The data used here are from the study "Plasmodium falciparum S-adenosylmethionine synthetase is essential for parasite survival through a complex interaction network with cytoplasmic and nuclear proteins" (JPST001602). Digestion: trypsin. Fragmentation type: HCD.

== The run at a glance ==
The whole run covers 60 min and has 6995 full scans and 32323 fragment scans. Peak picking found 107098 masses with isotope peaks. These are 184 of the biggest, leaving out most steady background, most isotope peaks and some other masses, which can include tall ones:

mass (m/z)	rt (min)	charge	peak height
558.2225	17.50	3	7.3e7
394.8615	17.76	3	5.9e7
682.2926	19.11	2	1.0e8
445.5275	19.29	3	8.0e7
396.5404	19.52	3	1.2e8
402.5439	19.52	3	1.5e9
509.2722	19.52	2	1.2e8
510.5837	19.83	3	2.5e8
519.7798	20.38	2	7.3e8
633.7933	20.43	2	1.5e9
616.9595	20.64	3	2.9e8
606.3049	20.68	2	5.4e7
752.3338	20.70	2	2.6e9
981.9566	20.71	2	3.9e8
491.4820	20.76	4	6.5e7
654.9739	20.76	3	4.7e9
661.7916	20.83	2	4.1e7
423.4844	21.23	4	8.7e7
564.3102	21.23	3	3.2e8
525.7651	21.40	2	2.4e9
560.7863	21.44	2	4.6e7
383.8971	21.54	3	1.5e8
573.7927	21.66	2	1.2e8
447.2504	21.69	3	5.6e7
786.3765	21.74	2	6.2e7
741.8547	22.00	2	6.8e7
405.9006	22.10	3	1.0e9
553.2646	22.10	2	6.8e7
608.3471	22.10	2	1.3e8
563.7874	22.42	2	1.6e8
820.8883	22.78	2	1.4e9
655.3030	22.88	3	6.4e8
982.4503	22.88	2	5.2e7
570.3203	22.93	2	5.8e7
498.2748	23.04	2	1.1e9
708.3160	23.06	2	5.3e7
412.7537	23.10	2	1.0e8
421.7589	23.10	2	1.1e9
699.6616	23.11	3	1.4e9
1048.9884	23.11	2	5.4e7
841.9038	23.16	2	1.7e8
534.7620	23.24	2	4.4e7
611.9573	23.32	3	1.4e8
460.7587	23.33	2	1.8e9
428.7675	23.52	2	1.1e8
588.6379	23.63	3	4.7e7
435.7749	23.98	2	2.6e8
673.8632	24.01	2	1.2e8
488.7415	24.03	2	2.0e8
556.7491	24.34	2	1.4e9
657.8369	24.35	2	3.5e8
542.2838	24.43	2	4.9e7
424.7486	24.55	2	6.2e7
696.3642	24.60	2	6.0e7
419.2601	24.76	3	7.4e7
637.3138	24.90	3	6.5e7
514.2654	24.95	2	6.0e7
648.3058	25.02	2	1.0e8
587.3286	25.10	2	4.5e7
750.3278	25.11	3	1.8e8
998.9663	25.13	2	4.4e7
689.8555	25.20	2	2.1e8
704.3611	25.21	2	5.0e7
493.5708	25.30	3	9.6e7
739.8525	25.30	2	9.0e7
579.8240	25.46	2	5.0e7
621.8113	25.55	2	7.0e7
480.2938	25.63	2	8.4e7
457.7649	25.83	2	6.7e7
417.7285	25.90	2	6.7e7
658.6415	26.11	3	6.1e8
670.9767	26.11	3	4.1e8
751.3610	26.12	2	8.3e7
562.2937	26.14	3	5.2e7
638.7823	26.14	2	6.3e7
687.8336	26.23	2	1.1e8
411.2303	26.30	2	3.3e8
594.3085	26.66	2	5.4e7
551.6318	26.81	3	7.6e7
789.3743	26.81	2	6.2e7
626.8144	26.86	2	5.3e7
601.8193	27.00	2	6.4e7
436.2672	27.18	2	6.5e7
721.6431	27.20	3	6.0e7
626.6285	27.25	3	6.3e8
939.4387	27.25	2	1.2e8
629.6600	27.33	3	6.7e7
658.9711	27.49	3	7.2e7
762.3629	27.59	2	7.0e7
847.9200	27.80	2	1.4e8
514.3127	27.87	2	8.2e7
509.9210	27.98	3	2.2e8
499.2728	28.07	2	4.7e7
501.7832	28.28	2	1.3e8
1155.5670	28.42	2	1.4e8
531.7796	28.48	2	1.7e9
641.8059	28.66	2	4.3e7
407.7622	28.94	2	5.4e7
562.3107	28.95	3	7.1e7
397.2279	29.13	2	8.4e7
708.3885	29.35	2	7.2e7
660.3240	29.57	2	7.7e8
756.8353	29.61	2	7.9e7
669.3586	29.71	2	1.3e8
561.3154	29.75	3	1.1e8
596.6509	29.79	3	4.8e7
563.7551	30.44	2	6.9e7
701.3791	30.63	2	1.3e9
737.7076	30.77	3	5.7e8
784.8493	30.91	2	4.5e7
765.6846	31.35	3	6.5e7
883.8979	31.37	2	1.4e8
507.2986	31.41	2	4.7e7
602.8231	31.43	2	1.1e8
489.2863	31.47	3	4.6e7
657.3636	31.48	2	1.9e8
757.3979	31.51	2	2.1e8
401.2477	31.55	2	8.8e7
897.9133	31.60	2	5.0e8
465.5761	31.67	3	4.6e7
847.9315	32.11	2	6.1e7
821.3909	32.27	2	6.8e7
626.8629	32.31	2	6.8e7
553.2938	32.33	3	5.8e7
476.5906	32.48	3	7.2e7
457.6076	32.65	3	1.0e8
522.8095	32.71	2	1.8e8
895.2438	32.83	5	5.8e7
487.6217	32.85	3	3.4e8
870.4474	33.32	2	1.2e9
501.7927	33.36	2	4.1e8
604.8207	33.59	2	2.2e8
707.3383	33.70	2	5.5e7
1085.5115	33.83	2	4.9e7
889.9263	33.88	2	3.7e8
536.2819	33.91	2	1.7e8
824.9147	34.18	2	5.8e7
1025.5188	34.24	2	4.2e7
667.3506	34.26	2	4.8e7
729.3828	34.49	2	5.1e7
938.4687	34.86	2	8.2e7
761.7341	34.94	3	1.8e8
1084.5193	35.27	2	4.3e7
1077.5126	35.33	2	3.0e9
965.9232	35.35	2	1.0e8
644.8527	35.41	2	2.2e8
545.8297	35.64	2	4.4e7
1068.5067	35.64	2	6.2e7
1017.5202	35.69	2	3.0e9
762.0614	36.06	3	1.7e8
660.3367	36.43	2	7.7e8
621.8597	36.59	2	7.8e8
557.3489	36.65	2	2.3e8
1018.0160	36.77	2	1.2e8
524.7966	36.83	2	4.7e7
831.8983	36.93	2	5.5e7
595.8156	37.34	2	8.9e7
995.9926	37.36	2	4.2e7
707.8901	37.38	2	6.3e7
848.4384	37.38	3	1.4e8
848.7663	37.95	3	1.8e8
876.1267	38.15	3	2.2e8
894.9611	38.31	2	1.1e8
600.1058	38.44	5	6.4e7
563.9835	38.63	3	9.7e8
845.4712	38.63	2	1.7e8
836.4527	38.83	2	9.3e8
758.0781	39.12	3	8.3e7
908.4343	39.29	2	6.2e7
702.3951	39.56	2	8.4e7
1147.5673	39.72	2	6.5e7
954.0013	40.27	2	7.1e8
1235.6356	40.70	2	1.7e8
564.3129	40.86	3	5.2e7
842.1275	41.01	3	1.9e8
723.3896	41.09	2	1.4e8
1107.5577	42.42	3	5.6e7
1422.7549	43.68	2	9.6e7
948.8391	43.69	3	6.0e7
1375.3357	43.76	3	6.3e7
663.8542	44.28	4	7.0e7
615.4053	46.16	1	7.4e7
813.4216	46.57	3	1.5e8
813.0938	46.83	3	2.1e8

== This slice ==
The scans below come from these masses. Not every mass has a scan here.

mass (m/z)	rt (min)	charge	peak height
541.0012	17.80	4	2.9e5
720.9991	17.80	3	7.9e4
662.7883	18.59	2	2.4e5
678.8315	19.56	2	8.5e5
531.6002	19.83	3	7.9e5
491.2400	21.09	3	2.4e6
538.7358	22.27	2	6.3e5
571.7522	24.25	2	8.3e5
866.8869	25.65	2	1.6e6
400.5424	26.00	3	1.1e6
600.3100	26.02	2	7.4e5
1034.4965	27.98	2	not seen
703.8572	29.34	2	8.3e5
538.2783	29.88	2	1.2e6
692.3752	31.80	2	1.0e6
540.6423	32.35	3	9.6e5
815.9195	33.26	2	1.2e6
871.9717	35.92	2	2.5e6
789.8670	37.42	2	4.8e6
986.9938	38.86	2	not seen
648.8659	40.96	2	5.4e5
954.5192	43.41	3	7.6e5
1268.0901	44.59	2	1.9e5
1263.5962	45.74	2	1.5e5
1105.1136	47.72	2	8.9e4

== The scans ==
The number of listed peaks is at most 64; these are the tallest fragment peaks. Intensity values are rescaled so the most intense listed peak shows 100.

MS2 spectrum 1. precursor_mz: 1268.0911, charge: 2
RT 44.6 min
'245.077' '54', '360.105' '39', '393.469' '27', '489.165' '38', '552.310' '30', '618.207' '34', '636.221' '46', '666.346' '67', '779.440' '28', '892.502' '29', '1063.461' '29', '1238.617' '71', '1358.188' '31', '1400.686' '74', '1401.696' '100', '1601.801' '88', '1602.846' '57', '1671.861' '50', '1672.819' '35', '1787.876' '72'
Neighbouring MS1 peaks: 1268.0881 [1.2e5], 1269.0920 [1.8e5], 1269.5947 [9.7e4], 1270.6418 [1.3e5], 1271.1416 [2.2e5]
Peaks accounted for: 552.310 -> y4 | 666.346 -> y5 +N | 779.440 -> y6 +L | 892.502 -> y7 +L | 1400.686 -> y11 | 1671.861 -> y14 +ASI | 636.221 -> b5 | 489.165 -> b4-H2O | 618.207 -> b5-H2O | 360.105 -> int DDE | 1401.696 -> y11 M+1
Call: EFDDELDASIYSEELLNEYLK - 90%

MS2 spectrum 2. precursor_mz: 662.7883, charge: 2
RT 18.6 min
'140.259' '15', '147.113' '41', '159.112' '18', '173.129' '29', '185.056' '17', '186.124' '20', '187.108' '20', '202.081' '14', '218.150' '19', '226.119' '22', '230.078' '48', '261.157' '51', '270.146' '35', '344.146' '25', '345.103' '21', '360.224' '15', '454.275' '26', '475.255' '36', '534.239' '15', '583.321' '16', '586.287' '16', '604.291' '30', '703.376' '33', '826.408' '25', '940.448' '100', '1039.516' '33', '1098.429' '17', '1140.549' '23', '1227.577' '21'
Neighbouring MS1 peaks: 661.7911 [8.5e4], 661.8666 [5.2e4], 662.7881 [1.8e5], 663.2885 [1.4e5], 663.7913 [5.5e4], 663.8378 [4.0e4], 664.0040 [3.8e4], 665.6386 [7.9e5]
Peaks accounted for: 147.113 -> y1 +K | 261.157 -> y2 +N | 360.224 -> y3 +V | 475.255 -> y4 +D | 604.291 -> y5 +E | 703.376 -> y6 +V | 230.078 -> b2 +ND | 345.103 -> b3 +D | 586.287 -> y5-H2O | 202.081 -> a2 | 344.146 -> int VED
Call: NDDNYVEDVNK - 99%

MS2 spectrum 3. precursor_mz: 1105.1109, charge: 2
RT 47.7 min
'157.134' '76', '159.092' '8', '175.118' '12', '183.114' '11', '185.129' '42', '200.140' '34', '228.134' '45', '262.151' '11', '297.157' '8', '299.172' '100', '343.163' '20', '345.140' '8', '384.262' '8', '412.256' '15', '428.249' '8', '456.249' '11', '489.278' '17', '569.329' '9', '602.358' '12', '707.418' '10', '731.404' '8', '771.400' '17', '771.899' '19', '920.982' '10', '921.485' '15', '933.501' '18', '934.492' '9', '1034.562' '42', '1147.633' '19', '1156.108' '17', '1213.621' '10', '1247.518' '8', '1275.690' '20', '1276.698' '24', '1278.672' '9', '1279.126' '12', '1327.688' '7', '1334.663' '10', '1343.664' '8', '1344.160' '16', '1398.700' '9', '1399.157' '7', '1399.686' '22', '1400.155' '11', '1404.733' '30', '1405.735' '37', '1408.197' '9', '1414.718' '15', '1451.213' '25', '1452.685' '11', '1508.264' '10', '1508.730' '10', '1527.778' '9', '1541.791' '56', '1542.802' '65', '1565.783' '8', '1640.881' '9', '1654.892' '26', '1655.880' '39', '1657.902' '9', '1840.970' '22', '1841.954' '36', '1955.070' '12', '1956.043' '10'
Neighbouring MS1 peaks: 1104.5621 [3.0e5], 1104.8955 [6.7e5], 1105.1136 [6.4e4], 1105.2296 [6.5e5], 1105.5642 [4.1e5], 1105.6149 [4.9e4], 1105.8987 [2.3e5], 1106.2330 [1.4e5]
Peaks accounted for: 707.418 -> y6 | 1327.688 -> y12 | 1414.718 -> y13 +S | 1527.778 -> y14 +L | 1640.881 -> y15 +L | 343.163 -> b3 +LDN | 456.249 -> b4 +L | 569.329 -> b5 +I | 1541.791 -> b15-H2O | 1542.802 -> b15-NH3 | 1654.892 -> b16-H2O | 1655.880 -> b16-NH3 | 428.249 -> a4
Call: LDNLILLSSYDGVVGLLNYK - 90%
Likely co-fragmented peptide: AINLSQEMDNELLWLHEQITTTEINISR (3+, m/z 1104.56): 175.118 -> y1 | 185.129 -> b2 | 262.151 -> y2 | 299.172 -> b3 | 412.256 -> b4 | 489.278 -> y4 | 602.358 -> y5 | 731.404 -> y6 | 933.501 -> y8 | 1147.633 -> y10 | 1275.690 -> y11 | 1404.733 -> y12

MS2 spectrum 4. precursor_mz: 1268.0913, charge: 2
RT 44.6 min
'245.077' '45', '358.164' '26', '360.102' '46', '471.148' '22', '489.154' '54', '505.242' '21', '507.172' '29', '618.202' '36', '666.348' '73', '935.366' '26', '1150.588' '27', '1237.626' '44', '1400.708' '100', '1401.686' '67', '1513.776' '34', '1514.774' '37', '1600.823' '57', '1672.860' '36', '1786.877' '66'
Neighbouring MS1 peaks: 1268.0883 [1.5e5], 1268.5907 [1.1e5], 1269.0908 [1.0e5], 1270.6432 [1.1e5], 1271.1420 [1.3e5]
Peaks accounted for: 666.348 -> y5 | 1150.588 -> y9 | 1237.626 -> y10 +S | 1400.708 -> y11 +Y | 1513.776 -> y12 +I | 1600.823 -> y13 +S | 1786.877 -> y15 +DA | 507.172 -> b4 | 935.366 -> b8 | 489.154 -> b4-H2O | 618.202 -> b5-H2O | 245.077 -> int DE | 358.164 -> int DEL | 360.102 -> int DDE | 1514.774 -> y12 M+1
Call: EFDDELDASIYSEELLNEYLK - 90%

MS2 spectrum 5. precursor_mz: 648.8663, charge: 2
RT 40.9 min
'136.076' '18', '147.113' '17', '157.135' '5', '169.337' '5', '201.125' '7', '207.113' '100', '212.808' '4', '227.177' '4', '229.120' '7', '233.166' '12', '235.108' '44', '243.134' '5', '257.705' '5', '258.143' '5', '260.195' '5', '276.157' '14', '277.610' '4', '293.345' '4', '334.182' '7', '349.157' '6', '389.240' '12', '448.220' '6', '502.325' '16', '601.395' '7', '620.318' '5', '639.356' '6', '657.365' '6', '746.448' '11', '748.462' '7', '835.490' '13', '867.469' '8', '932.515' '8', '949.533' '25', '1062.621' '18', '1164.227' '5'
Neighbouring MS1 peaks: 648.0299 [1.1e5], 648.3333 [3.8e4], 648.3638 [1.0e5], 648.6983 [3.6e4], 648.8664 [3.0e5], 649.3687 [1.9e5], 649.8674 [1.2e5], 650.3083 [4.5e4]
Peaks accounted for: 147.113 -> y1 +K | 276.157 -> y2 +E | 389.240 -> y3 +L | 502.325 -> y4 +L | 601.395 -> y5 +V | 748.462 -> y6 +F | 835.490 -> y7 +S | 949.533 -> y8 +N | 1062.621 -> y9 +L | 235.108 -> b2 +SF | 258.143 -> y2-H2O | 932.515 -> y8-NH3 | 207.113 -> a2 | 227.177 -> int LL | 243.134 -> int LE | 448.220 -> int NSFV
Call: SFLNSFVLLEK - 99%

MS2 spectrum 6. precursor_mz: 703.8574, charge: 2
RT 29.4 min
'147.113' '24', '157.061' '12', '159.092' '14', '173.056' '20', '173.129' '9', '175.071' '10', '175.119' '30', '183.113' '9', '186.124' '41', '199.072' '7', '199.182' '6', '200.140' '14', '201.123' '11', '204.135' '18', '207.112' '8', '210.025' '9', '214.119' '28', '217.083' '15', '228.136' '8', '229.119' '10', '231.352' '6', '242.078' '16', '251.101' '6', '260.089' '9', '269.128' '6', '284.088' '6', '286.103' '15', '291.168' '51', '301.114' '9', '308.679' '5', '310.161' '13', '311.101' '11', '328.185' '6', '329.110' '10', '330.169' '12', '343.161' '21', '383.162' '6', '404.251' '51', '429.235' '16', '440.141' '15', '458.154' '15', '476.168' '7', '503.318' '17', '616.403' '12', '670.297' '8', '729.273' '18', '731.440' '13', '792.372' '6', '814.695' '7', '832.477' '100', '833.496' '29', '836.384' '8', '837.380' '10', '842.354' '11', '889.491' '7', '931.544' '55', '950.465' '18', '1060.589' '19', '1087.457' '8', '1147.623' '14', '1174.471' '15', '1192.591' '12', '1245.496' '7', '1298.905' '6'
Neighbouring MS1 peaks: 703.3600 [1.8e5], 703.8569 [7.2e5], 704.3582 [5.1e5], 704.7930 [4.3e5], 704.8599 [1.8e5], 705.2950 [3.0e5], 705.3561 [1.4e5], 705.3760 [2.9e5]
Peaks accounted for: 147.113 -> y1 +K | 204.135 -> y2 +G | 291.168 -> y3 +S | 404.251 -> y4 +L | 503.318 -> y5 +V | 616.403 -> y6 +L | 731.440 -> y7 +D | 832.477 -> y8 +T | 931.544 -> y9 +V | 1060.589 -> y10 +E | 1147.623 -> y11 +S | 173.056 -> b2 +GD | 260.089 -> b3 +S | 476.168 -> b5 +SE | 186.124 -> y2-H2O | 242.078 -> b3-H2O | 329.110 -> b4-H2O | 458.154 -> b5-H2O | 157.061 -> int SS-H2O | 173.129 -> int VT-CO | 175.071 -> int SS | 183.113 -> int VT-H2O | 199.072 -> int SE-H2O | 201.123 -> int VT | 217.083 -> int SE | 229.119 -> int EV | 328.185 -> int DLV | 330.169 -> int EVT | 429.235 -> int VTDL
Call: GDSSEVTDLVLSGK - 99%

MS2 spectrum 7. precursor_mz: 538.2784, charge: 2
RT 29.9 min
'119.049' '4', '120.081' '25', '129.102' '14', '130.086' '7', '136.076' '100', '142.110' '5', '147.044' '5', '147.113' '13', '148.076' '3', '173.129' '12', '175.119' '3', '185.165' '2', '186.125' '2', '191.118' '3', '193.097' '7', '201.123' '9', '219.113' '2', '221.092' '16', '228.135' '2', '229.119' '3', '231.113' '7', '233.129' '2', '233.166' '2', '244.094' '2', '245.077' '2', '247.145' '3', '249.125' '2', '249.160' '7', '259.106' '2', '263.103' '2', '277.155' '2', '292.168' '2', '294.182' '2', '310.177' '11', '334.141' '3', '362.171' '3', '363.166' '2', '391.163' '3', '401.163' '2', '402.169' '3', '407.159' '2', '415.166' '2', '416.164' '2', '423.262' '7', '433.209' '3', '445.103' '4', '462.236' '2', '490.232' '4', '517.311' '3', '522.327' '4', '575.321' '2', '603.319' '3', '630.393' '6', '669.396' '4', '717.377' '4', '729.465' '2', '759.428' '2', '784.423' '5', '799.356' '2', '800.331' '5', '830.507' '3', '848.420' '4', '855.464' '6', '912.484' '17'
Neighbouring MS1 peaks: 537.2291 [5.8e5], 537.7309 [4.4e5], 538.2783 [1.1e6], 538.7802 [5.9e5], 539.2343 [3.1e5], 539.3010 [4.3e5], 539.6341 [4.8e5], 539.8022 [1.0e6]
Peaks accounted for: 147.113 -> y1 +K | 310.177 -> y2 +Y | 423.262 -> y3 +L | 522.327 -> y4 +V | 669.396 -> y5 +F | 784.423 -> y6 +D | 855.464 -> y7 +A | 912.484 -> y8 +G | 221.092 -> b2 +YG | 407.159 -> b4 +AD | 129.102 -> y1-H2O | 130.086 -> y1-NH3 | 292.168 -> y2-H2O | 193.097 -> a2 | 244.094 -> int GAD | 247.145 -> int FV | 249.160 -> int LY-CO | 263.103 -> int DF | 277.155 -> int LY | 334.141 -> int ADF | 362.171 -> int DFV | 391.163 -> int GADF | 433.209 -> int ADFV | 120.081 -> Imm-F | 136.076 -> Imm-Y
Call: YGADFVLYK - 99%

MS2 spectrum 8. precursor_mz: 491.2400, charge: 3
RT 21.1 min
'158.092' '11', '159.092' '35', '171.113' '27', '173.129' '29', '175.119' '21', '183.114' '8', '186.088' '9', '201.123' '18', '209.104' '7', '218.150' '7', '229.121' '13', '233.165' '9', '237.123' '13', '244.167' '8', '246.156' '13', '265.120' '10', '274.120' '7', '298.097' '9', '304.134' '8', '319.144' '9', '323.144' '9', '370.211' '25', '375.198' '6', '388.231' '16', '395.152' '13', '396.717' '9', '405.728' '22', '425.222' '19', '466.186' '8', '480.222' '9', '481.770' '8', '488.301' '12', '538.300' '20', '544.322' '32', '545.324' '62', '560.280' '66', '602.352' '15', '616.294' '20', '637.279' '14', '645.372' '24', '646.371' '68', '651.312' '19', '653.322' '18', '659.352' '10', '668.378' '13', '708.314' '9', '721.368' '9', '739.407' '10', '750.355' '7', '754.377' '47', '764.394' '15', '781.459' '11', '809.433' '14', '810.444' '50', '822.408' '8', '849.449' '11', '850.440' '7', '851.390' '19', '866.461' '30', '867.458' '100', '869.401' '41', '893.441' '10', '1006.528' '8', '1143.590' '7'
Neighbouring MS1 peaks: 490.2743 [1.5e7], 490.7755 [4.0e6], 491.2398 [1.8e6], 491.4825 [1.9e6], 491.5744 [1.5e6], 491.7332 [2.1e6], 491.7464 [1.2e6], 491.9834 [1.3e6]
Peaks accounted for: 651.312 -> y6 | 764.394 -> y7 +L | 893.441 -> y8 +E | 1006.528 -> y9 +I | 1143.590 -> y10 +H | 466.186 -> b4 | 708.314 -> b6 +IE
Call: APC[Carbamidomethyl]HIELC[Carbamidomethyl]SASVK - 90%
Likely co-fragmented peptide: NAHSATTWSGQYVGGAEAR (4+, m/z 491.48): 175.119 -> y1 | 186.088 -> b2 | 246.156 -> y2 | 323.144 -> b3 | 375.198 -> y3 | 560.280 -> y6 | 659.352 -> y7 | 822.408 -> y8

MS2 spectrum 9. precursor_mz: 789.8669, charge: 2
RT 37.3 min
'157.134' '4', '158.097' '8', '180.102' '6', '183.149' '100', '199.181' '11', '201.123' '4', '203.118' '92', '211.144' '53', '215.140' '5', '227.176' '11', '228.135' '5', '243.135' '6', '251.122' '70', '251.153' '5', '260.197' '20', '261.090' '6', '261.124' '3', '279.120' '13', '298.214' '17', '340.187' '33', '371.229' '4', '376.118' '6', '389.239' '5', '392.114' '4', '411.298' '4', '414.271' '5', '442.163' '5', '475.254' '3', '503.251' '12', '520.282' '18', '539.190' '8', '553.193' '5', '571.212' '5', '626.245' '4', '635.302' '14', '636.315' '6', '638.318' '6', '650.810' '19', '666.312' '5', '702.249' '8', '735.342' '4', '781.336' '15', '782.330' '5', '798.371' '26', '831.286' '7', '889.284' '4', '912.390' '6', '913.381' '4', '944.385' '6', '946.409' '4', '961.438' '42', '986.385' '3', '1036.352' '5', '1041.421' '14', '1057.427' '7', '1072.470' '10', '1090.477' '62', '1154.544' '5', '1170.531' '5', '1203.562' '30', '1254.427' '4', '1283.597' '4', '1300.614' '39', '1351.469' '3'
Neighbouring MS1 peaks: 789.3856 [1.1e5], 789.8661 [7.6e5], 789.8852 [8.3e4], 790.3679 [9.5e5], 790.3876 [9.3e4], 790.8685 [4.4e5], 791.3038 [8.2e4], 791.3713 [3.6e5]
Peaks accounted for: 260.197 -> y2 +IK | 389.239 -> y3 +E | 520.282 -> y4 +M | 635.302 -> y5 +D | 798.371 -> y6 +Y | 961.438 -> y7 +Y | 1090.477 -> y8 +E | 1203.562 -> y9 +L | 1300.614 -> y10 +P | 650.810 -> y10(2+) | 279.120 -> b2 +FM | 371.229 -> y3-H2O | 503.251 -> y4-NH3 | 1072.470 -> y8-H2O | 1283.597 -> y10-NH3 | 251.122 -> a2 | 183.149 -> int PL-CO | 211.144 -> int PL | 215.140 -> int LE-CO | 243.135 -> int LE | 261.090 -> int ME | 340.187 -> int PLE | 376.118 -> int DME | 442.163 -> int YYD | 666.312 -> int PLEYY | 781.336 -> int PLEYYD
Call: FMPLEYYDMEIK - 99%

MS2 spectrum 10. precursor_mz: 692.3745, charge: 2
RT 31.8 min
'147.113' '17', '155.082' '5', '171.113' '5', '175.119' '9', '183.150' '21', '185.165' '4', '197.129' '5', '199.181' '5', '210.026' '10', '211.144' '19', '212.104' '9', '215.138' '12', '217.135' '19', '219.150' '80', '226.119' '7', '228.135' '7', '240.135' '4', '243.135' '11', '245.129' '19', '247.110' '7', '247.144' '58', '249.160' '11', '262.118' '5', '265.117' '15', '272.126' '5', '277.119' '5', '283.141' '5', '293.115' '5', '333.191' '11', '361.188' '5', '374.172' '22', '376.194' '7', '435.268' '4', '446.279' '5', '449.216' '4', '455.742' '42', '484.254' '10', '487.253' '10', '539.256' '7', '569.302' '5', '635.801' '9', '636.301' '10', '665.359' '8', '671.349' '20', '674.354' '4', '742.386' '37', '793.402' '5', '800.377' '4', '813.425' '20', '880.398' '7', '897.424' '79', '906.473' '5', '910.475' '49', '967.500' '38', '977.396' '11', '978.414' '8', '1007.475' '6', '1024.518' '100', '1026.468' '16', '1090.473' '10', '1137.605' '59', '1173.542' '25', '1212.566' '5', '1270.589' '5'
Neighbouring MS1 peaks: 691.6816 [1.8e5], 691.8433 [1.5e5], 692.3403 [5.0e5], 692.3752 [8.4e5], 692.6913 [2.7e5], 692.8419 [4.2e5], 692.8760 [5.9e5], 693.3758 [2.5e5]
Peaks accounted for: 175.119 -> y1 +R | 333.191 -> y3 +TG | 446.279 -> y4 +L | 671.349 -> y7 +D[Dehydrated]AG | 742.386 -> y8 +A | 813.425 -> y9 +A | 910.475 -> y10 +P | 455.742 -> y10(2+) | 967.500 -> y11 +G | 484.254 -> y11(2+) | 1024.518 -> y12 +G | 1137.605 -> y13 +L | 569.302 -> y13(2+) | 247.144 -> b2 +FV | 219.150 -> a2 | 155.082 -> int GP | 171.113 -> int LG | 197.129 -> int LT-H2O | 212.104 -> int GGP | 215.138 -> int LT | 226.119 -> int GPA | 228.135 -> int LGG | 240.135 -> int PAA | 283.141 -> int GGPA
Call: FVLGGPAAD[Dehydrated]AGLTGR - 85%

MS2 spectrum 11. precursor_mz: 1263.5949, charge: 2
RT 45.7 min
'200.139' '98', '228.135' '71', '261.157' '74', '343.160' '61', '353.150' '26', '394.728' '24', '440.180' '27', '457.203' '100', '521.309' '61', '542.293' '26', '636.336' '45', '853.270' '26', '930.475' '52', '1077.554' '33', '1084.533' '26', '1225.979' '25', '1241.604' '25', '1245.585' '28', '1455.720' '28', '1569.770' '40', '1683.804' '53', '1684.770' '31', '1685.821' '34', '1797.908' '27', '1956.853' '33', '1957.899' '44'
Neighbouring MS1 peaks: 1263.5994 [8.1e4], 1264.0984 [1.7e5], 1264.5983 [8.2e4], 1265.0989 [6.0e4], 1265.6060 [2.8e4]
Peaks accounted for: 261.157 -> y2 +NK | 521.309 -> y4 +FI | 636.336 -> y5 +D | 930.475 -> y7 +FF | 1077.554 -> y8 +F | 1683.804 -> y13 | 228.135 -> b2 +NI | 457.203 -> b4 +ND | 440.180 -> b4-NH3 | 200.139 -> a2 | 343.160 -> int IND
Call: NINDIC[Carbamidomethyl]INNNTYFFFDFINK - 90%

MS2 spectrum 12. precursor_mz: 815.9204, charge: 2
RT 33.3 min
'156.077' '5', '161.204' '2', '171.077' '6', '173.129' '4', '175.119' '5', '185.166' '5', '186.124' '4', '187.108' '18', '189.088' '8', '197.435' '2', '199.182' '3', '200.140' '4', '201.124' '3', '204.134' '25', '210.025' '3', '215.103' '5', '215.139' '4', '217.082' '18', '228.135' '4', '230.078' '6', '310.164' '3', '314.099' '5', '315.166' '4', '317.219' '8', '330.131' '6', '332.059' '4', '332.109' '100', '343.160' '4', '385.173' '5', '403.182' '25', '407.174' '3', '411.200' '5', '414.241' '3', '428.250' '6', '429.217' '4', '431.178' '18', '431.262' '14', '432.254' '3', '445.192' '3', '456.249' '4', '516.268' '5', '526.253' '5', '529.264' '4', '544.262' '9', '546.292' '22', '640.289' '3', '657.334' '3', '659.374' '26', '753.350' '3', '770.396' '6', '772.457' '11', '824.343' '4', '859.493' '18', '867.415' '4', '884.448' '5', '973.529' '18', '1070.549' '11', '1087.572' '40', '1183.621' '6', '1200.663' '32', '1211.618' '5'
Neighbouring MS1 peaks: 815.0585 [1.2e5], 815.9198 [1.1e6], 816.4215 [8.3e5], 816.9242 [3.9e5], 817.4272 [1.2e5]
Peaks accounted for: 204.134 -> y2 +GK | 317.219 -> y3 +I | 431.262 -> y4 +N | 546.292 -> y5 +D | 659.374 -> y6 +I | 772.457 -> y7 +I | 859.493 -> y8 +S | 973.529 -> y9 +N | 1087.572 -> y10 +N | 1200.663 -> y11 +L | 217.082 -> b2 +TD | 332.109 -> b3 +D | 431.178 -> b4 +V | 544.262 -> b5 +L | 186.124 -> y2-H2O | 187.108 -> y2-NH3 | 529.264 -> y5-NH3 | 1070.549 -> y10-NH3 | 314.099 -> b3-H2O | 526.253 -> b5-H2O | 640.289 -> b6-H2O | 189.088 -> a2 | 403.182 -> a4 | 516.268 -> a5 | 173.129 -> int SI-CO | 200.140 -> int LN-CO | 201.124 -> int SI | 215.103 -> int DV | 228.135 -> int LN | 230.078 -> int DN | 315.166 -> int NSI | 330.131 -> int DDV | 343.160 -> int IDN | 428.250 -> int NSII | 456.249 -> int IIDN
Call: TDDVLNNSIIDNIGK - 99%

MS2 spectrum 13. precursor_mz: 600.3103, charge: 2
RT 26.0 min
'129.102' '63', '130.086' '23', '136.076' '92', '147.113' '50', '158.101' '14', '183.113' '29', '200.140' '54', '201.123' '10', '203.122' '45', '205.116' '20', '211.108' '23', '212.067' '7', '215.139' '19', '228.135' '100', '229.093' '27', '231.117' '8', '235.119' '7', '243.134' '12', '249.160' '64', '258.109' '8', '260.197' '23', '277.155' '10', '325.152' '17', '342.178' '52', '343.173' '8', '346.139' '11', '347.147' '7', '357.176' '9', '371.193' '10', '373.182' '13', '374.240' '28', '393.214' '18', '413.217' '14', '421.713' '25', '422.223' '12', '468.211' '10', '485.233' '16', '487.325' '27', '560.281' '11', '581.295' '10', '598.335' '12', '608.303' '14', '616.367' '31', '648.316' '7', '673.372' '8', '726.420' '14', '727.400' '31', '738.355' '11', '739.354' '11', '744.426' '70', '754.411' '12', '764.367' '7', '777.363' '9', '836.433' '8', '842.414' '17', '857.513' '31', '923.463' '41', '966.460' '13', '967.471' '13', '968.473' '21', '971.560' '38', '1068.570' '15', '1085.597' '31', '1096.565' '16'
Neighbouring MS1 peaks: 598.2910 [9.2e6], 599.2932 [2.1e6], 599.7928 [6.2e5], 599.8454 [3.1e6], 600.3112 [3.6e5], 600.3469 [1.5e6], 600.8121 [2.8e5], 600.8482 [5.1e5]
Peaks accounted for: 147.113 -> y1 +K | 413.217 -> y3 +HE | 560.281 -> y4 +F | 673.372 -> y5 +I | 836.433 -> y6 +Y | 923.463 -> y7 +S | 277.155 -> b2 +YI | 129.102 -> y1-H2O | 130.086 -> y1-NH3 | 249.160 -> a2 | 136.076 -> Imm-Y
Call: YISYIFHEK - 99%

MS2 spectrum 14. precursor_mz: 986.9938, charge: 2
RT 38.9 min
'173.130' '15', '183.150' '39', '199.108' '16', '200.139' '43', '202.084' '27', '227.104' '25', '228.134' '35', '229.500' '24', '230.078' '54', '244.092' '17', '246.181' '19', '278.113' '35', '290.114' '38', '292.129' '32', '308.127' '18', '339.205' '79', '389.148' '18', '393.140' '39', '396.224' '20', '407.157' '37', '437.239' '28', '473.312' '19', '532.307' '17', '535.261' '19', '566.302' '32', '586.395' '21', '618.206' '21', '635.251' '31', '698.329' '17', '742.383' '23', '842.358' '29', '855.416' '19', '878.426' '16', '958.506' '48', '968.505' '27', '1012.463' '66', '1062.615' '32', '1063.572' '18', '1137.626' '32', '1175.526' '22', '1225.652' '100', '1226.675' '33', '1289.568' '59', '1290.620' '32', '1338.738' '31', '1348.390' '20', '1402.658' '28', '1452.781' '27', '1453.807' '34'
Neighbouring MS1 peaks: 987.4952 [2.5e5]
Peaks accounted for: 246.181 -> y2 +VK | 473.312 -> y4 +NL | 586.395 -> y5 +L | 1062.615 -> y9 | 1225.652 -> y10 +Y | 1338.738 -> y11 +I | 1452.781 -> y12 +N | 230.078 -> b2 +ND | 393.140 -> b3 +Y | 635.251 -> b5 +QN | 618.206 -> b5-NH3 | 202.084 -> a2 | 407.157 -> int DYQ
Call: NDYQNIYNNTFLNLVK - 99%

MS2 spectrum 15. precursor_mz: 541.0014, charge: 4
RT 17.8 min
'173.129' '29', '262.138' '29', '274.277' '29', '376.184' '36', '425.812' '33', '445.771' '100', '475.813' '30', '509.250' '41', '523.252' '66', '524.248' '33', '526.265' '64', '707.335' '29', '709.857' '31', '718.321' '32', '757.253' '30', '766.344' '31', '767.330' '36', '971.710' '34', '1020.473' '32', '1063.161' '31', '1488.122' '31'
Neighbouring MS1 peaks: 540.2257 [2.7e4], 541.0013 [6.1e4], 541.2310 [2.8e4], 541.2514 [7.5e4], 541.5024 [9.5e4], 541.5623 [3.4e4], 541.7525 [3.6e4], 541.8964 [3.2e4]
Peaks accounted for: 262.138 -> y2 +DK | 376.184 -> y3 +N | 523.252 -> y4 +F | 766.344 -> y6 +NE | 509.250 -> b4 | 526.265 -> b9(2+)
Call: KNEHVLNTDTENNEFNDK - 90%

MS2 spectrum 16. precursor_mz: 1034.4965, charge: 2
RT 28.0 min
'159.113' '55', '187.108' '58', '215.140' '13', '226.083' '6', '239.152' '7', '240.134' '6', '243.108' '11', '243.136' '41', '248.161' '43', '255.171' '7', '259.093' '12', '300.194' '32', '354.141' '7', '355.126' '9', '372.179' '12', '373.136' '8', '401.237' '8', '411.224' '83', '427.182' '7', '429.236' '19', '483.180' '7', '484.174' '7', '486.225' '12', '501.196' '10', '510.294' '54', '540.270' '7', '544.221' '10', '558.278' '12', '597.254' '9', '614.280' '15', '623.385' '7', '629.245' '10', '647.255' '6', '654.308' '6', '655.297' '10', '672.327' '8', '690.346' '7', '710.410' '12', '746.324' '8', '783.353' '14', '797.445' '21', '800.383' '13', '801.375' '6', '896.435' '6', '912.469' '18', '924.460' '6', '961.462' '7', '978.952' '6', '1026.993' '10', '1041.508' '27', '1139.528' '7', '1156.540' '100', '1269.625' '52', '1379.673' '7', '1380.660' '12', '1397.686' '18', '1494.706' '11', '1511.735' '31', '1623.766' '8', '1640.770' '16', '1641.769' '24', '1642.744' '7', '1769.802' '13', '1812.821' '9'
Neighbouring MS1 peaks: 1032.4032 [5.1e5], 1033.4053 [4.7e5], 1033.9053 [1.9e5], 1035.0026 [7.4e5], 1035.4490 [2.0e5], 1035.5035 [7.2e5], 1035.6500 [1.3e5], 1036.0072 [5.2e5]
Peaks accounted for: -
Call: unassigned

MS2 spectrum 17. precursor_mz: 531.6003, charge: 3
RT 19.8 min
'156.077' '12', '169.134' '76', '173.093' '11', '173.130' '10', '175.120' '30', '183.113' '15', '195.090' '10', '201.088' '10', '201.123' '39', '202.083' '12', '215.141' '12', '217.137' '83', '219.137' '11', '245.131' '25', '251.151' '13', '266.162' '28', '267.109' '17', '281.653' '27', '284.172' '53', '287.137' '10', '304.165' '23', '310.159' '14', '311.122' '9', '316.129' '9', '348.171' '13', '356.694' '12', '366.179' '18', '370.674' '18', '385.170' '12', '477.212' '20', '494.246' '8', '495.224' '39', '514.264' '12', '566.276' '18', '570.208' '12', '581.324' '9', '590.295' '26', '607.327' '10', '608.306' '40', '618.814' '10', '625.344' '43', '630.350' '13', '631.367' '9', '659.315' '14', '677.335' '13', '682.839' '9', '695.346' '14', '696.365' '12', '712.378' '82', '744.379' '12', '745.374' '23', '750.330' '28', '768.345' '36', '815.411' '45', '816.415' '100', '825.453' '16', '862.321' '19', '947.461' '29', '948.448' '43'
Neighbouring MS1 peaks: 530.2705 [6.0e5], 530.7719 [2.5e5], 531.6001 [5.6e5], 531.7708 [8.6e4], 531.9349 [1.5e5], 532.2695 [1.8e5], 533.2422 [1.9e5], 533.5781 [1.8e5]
Peaks accounted for: 284.172 -> y2 +HK | 625.344 -> y5 +NNI | 712.378 -> y6 +S | 356.694 -> y6(2+) | 825.453 -> y7 +I | 682.839 -> y11(2+) | 366.179 -> b3 +EVH | 495.224 -> b4 +E | 608.306 -> b5 +I | 768.345 -> b6 +C[Carbamidomethyl] | 266.162 -> y2-H2O | 695.346 -> y6-NH3 | 348.171 -> b3-H2O | 477.212 -> b4-H2O | 590.295 -> b5-H2O | 750.330 -> b6-H2O | 201.123 -> a2 | 316.129 -> int SNN
Call: EVHEIC[Carbamidomethyl]ISNNIHK - 99%

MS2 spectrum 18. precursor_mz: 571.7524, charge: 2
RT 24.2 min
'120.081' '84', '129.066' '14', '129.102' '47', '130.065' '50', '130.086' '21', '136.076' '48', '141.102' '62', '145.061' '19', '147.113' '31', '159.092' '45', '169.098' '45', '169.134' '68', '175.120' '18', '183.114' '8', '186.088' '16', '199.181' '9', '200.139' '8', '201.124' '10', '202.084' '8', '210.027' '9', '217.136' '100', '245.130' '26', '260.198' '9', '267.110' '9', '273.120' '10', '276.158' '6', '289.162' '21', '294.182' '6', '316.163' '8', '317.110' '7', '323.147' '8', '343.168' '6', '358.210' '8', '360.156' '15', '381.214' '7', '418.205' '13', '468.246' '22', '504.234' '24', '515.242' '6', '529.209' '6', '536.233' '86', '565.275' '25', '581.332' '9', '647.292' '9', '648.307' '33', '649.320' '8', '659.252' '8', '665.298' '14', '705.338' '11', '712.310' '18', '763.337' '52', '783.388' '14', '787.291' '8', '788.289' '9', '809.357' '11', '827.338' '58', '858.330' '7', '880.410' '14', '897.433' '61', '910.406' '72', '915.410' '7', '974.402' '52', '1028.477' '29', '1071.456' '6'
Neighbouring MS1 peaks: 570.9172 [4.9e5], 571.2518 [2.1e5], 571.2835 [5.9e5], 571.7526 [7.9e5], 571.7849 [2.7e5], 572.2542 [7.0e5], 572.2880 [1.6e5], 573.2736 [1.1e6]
Peaks accounted for: 175.120 -> y1 +R | 289.162 -> y2 +N | 418.205 -> y3 +E | 565.275 -> y4 +F | 712.310 -> y5 +M[Oxidation] | 827.338 -> y6 +D | 974.402 -> y7 +F | 1071.456 -> y8 +P | 536.233 -> y8(2+) | 169.098 -> b2 +AP | 316.163 -> b3 +F | 648.307 -> y5-CH4SO | 763.337 -> y6-CH4SO | 910.406 -> y7-CH4SO | 504.234 -> y8-CH4SO(2+) | 141.102 -> a2 | 360.156 -> int PFD | 120.081 -> Imm-F
Call: APFDM[Oxidation]FENR - 99%
Likely co-fragmented peptide: HEDFEEAFTAQEEK (3+, m/z 570.58): 147.113 -> y1 | 267.110 -> b2 | 276.158 -> y2 | 529.209 -> b4 | 705.338 -> y6 | 787.291 -> b6 | 858.330 -> b7

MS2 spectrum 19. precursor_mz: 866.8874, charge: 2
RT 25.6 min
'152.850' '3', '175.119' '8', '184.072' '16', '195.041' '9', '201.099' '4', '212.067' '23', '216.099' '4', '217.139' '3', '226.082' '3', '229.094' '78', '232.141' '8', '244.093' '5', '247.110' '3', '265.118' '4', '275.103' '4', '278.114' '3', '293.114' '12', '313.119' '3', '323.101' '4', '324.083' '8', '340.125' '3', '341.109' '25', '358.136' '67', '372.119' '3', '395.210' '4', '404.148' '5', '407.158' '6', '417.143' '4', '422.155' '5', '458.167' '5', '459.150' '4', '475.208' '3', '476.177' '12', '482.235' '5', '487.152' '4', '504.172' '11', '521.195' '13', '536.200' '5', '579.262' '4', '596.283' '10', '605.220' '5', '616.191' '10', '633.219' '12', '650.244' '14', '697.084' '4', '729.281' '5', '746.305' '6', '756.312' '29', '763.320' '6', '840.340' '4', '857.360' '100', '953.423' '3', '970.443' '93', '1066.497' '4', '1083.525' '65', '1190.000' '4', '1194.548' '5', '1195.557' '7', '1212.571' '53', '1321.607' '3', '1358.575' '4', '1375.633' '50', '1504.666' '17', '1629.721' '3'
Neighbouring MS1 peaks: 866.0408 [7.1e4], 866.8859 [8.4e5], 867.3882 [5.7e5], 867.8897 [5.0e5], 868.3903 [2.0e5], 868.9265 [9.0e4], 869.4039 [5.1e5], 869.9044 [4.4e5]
Peaks accounted for: 175.119 -> y1 +R | 232.141 -> y2 +G | 482.235 -> y4 +SY | 596.283 -> y5 +N | 756.312 -> y6 +C[Carbamidomethyl] | 857.360 -> y7 +T | 970.443 -> y8 +I | 1083.525 -> y9 +I | 1212.571 -> y10 +E | 1375.633 -> y11 +Y | 1504.666 -> y12 +E | 229.094 -> b2 +NN | 358.136 -> b3 +E | 521.195 -> b4 +Y | 650.244 -> b5 +E | 763.320 -> b6 +I | 840.340 -> y7-NH3 | 953.423 -> y8-NH3 | 1066.497 -> y9-NH3 | 1194.548 -> y10-H2O | 212.067 -> b2-NH3 | 340.125 -> b3-H2O | 341.109 -> b3-NH3 | 504.172 -> b4-NH3 | 633.219 -> b5-NH3 | 746.305 -> b6-NH3 | 201.099 -> a2 | 216.099 -> int NE-CO | 226.082 -> int NE-H2O | 244.093 -> int NE | 265.118 -> int EY-CO | 275.103 -> int EY-H2O | 293.114 -> int EY | 404.148 -> int EYE-H2O | 407.158 -> int NEY | 422.155 -> int EYE | 536.200 -> int NEYE | 1195.557 -> y10-H2O M+1
Call: NNEYEIITC[Carbamidomethyl]NSYGR - 99%

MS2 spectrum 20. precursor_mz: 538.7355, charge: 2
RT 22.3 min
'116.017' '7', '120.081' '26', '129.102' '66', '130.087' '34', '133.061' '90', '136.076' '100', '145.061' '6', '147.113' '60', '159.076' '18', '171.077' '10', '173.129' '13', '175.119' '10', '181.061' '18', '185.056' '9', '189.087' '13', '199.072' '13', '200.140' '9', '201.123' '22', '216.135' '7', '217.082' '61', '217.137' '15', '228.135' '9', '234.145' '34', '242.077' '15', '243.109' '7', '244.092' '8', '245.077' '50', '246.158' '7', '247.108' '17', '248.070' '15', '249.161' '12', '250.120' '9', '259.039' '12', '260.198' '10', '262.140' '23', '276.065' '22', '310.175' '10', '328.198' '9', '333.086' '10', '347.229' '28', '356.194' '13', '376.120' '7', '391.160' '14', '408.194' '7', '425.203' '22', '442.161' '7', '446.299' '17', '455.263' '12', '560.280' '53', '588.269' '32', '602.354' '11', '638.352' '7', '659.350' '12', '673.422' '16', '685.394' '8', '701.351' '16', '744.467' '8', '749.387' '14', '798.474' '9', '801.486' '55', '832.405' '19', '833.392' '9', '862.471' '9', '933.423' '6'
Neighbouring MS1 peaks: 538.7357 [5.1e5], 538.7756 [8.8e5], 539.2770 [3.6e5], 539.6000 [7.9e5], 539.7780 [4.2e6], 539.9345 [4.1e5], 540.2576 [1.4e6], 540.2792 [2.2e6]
Peaks accounted for: 147.113 -> y1 +K | 262.140 -> y2 +D | 425.203 -> y3 +Y | 588.269 -> y4 +Y | 701.351 -> y5 +I | 245.077 -> b2 +DE | 376.120 -> b3 +M | 129.102 -> y1-H2O | 130.087 -> y1-NH3 | 217.082 -> a2 | 408.194 -> int MIY | 442.161 -> int YYD | 136.076 -> Imm-Y
Call: DEMIYYDK - 99%

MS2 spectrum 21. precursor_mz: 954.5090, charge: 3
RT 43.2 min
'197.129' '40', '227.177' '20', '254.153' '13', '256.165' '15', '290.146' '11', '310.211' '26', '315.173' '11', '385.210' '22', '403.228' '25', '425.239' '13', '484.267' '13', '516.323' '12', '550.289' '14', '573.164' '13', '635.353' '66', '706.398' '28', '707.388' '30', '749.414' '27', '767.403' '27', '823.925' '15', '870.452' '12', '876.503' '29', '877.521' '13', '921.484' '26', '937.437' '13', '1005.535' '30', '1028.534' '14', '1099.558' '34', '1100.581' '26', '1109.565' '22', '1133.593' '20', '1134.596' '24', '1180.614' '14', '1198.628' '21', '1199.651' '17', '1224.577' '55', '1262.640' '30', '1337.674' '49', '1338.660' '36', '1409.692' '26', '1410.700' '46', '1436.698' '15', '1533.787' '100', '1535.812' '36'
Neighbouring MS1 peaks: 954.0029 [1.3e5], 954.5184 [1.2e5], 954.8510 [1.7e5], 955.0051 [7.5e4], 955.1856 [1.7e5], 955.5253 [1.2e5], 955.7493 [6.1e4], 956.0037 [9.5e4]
Peaks accounted for: -
Call: no confident match
Seems to contain ions of: AALELFEQEGLAPYLSR (2+, m/z 954.01): 256.165 -> b3 | 385.210 -> b4 | 635.353 -> y5 | 1005.535 -> y9 | 1133.593 -> y10 | 1262.640 -> y11

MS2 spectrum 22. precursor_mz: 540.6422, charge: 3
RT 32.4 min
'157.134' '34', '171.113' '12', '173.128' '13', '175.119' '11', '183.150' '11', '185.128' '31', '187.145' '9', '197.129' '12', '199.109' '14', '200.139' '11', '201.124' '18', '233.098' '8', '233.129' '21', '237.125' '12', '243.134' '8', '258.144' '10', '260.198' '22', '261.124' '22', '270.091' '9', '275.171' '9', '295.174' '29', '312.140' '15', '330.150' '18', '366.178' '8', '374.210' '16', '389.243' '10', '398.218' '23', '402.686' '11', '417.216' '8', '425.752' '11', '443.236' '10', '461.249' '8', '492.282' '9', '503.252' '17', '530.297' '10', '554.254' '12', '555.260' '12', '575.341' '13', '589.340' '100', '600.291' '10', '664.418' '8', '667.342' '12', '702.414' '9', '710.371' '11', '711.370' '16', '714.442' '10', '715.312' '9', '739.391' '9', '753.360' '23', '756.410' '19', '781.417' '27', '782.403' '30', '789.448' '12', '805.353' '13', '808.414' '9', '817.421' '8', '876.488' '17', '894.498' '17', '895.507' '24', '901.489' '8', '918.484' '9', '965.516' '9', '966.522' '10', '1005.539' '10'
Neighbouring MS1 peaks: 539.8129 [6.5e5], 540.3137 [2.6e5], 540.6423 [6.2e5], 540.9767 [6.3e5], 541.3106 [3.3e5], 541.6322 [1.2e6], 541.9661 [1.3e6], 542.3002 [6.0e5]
Peaks accounted for: 260.198 -> y2 +LK | 492.282 -> y4 +TM | 589.340 -> y5 +P | 295.174 -> y5(2+) | 702.414 -> y6 +L | 789.448 -> y7 +S | 876.488 -> y8 +S | 1005.539 -> y9 +E | 918.484 -> b8 | 374.210 -> y3-NH3 | 312.140 -> int PTM-H2O | 330.150 -> int PTM | 443.236 -> int LPTM | 503.252 -> int PYIE
Call: IKPYIESSLPTMLK - 99%

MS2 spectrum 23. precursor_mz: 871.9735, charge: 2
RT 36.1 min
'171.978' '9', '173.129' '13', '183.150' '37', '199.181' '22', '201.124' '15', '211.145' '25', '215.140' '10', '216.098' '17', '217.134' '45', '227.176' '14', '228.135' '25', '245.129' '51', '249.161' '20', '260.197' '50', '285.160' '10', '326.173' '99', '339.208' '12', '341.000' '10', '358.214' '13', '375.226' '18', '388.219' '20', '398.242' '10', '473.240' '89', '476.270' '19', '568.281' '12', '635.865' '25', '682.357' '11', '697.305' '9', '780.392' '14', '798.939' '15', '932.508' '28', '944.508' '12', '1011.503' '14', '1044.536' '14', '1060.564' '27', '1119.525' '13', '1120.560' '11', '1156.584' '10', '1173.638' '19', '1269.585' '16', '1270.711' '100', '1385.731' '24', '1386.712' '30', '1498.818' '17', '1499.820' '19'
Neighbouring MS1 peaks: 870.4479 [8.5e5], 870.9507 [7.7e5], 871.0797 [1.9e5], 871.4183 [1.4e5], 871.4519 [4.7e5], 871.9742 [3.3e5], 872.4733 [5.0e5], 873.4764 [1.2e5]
Peaks accounted for: 260.197 -> y2 +LK | 375.226 -> y3 +D | 476.270 -> y4 +T | 932.508 -> y8 | 1060.564 -> y9 +Q | 1173.638 -> y10 +I | 1270.711 -> y11 +P | 1385.731 -> y12 +D | 1498.818 -> y13 +L | 245.129 -> b2 +FP | 358.214 -> b3 +L | 473.240 -> b4 +D | 217.134 -> a2 | 183.150 -> int PL-CO | 211.145 -> int PL | 215.140 -> int IT | 216.098 -> int TN | 326.173 -> int PLD | 682.357 -> int PIQTNQ | 1499.820 -> y13 M+1
Call: FPLDPIQTNQITDLK - 99%

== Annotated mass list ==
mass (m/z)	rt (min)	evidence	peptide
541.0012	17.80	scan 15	KNEHVLNTDTENNEFNDK
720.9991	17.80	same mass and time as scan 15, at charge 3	KNEHVLNTDTENNEFNDK
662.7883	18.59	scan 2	NDDNYVEDVNK
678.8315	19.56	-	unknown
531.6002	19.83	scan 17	EVHEIC[Carbamidomethyl]ISNNIHK
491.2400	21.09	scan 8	APC[Carbamidomethyl]HIELC[Carbamidomethyl]SASVK
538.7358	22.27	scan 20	DEMIYYDK
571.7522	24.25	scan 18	APFDM[Oxidation]FENR
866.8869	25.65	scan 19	NNEYEIITC[Carbamidomethyl]NSYGR
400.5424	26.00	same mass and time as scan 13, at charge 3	YISYIFHEK
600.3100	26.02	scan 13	YISYIFHEK
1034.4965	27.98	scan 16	unknown
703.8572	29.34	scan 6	GDSSEVTDLVLSGK
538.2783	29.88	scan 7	YGADFVLYK
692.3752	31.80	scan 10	FVLGGPAAD[Dehydrated]AGLTGR
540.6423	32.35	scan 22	IKPYIESSLPTMLK
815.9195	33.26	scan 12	TDDVLNNSIIDNIGK
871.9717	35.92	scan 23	FPLDPIQTNQITDLK
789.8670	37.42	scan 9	FMPLEYYDMEIK
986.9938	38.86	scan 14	NDYQNIYNNTFLNLVK
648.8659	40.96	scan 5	SFLNSFVLLEK
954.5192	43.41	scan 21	unknown
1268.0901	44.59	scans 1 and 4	EFDDELDASIYSEELLNEYLK
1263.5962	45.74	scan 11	NINDIC[Carbamidomethyl]INNNTYFFFDFINK
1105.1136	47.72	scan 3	LDNLILLSSYDGVVGLLNYK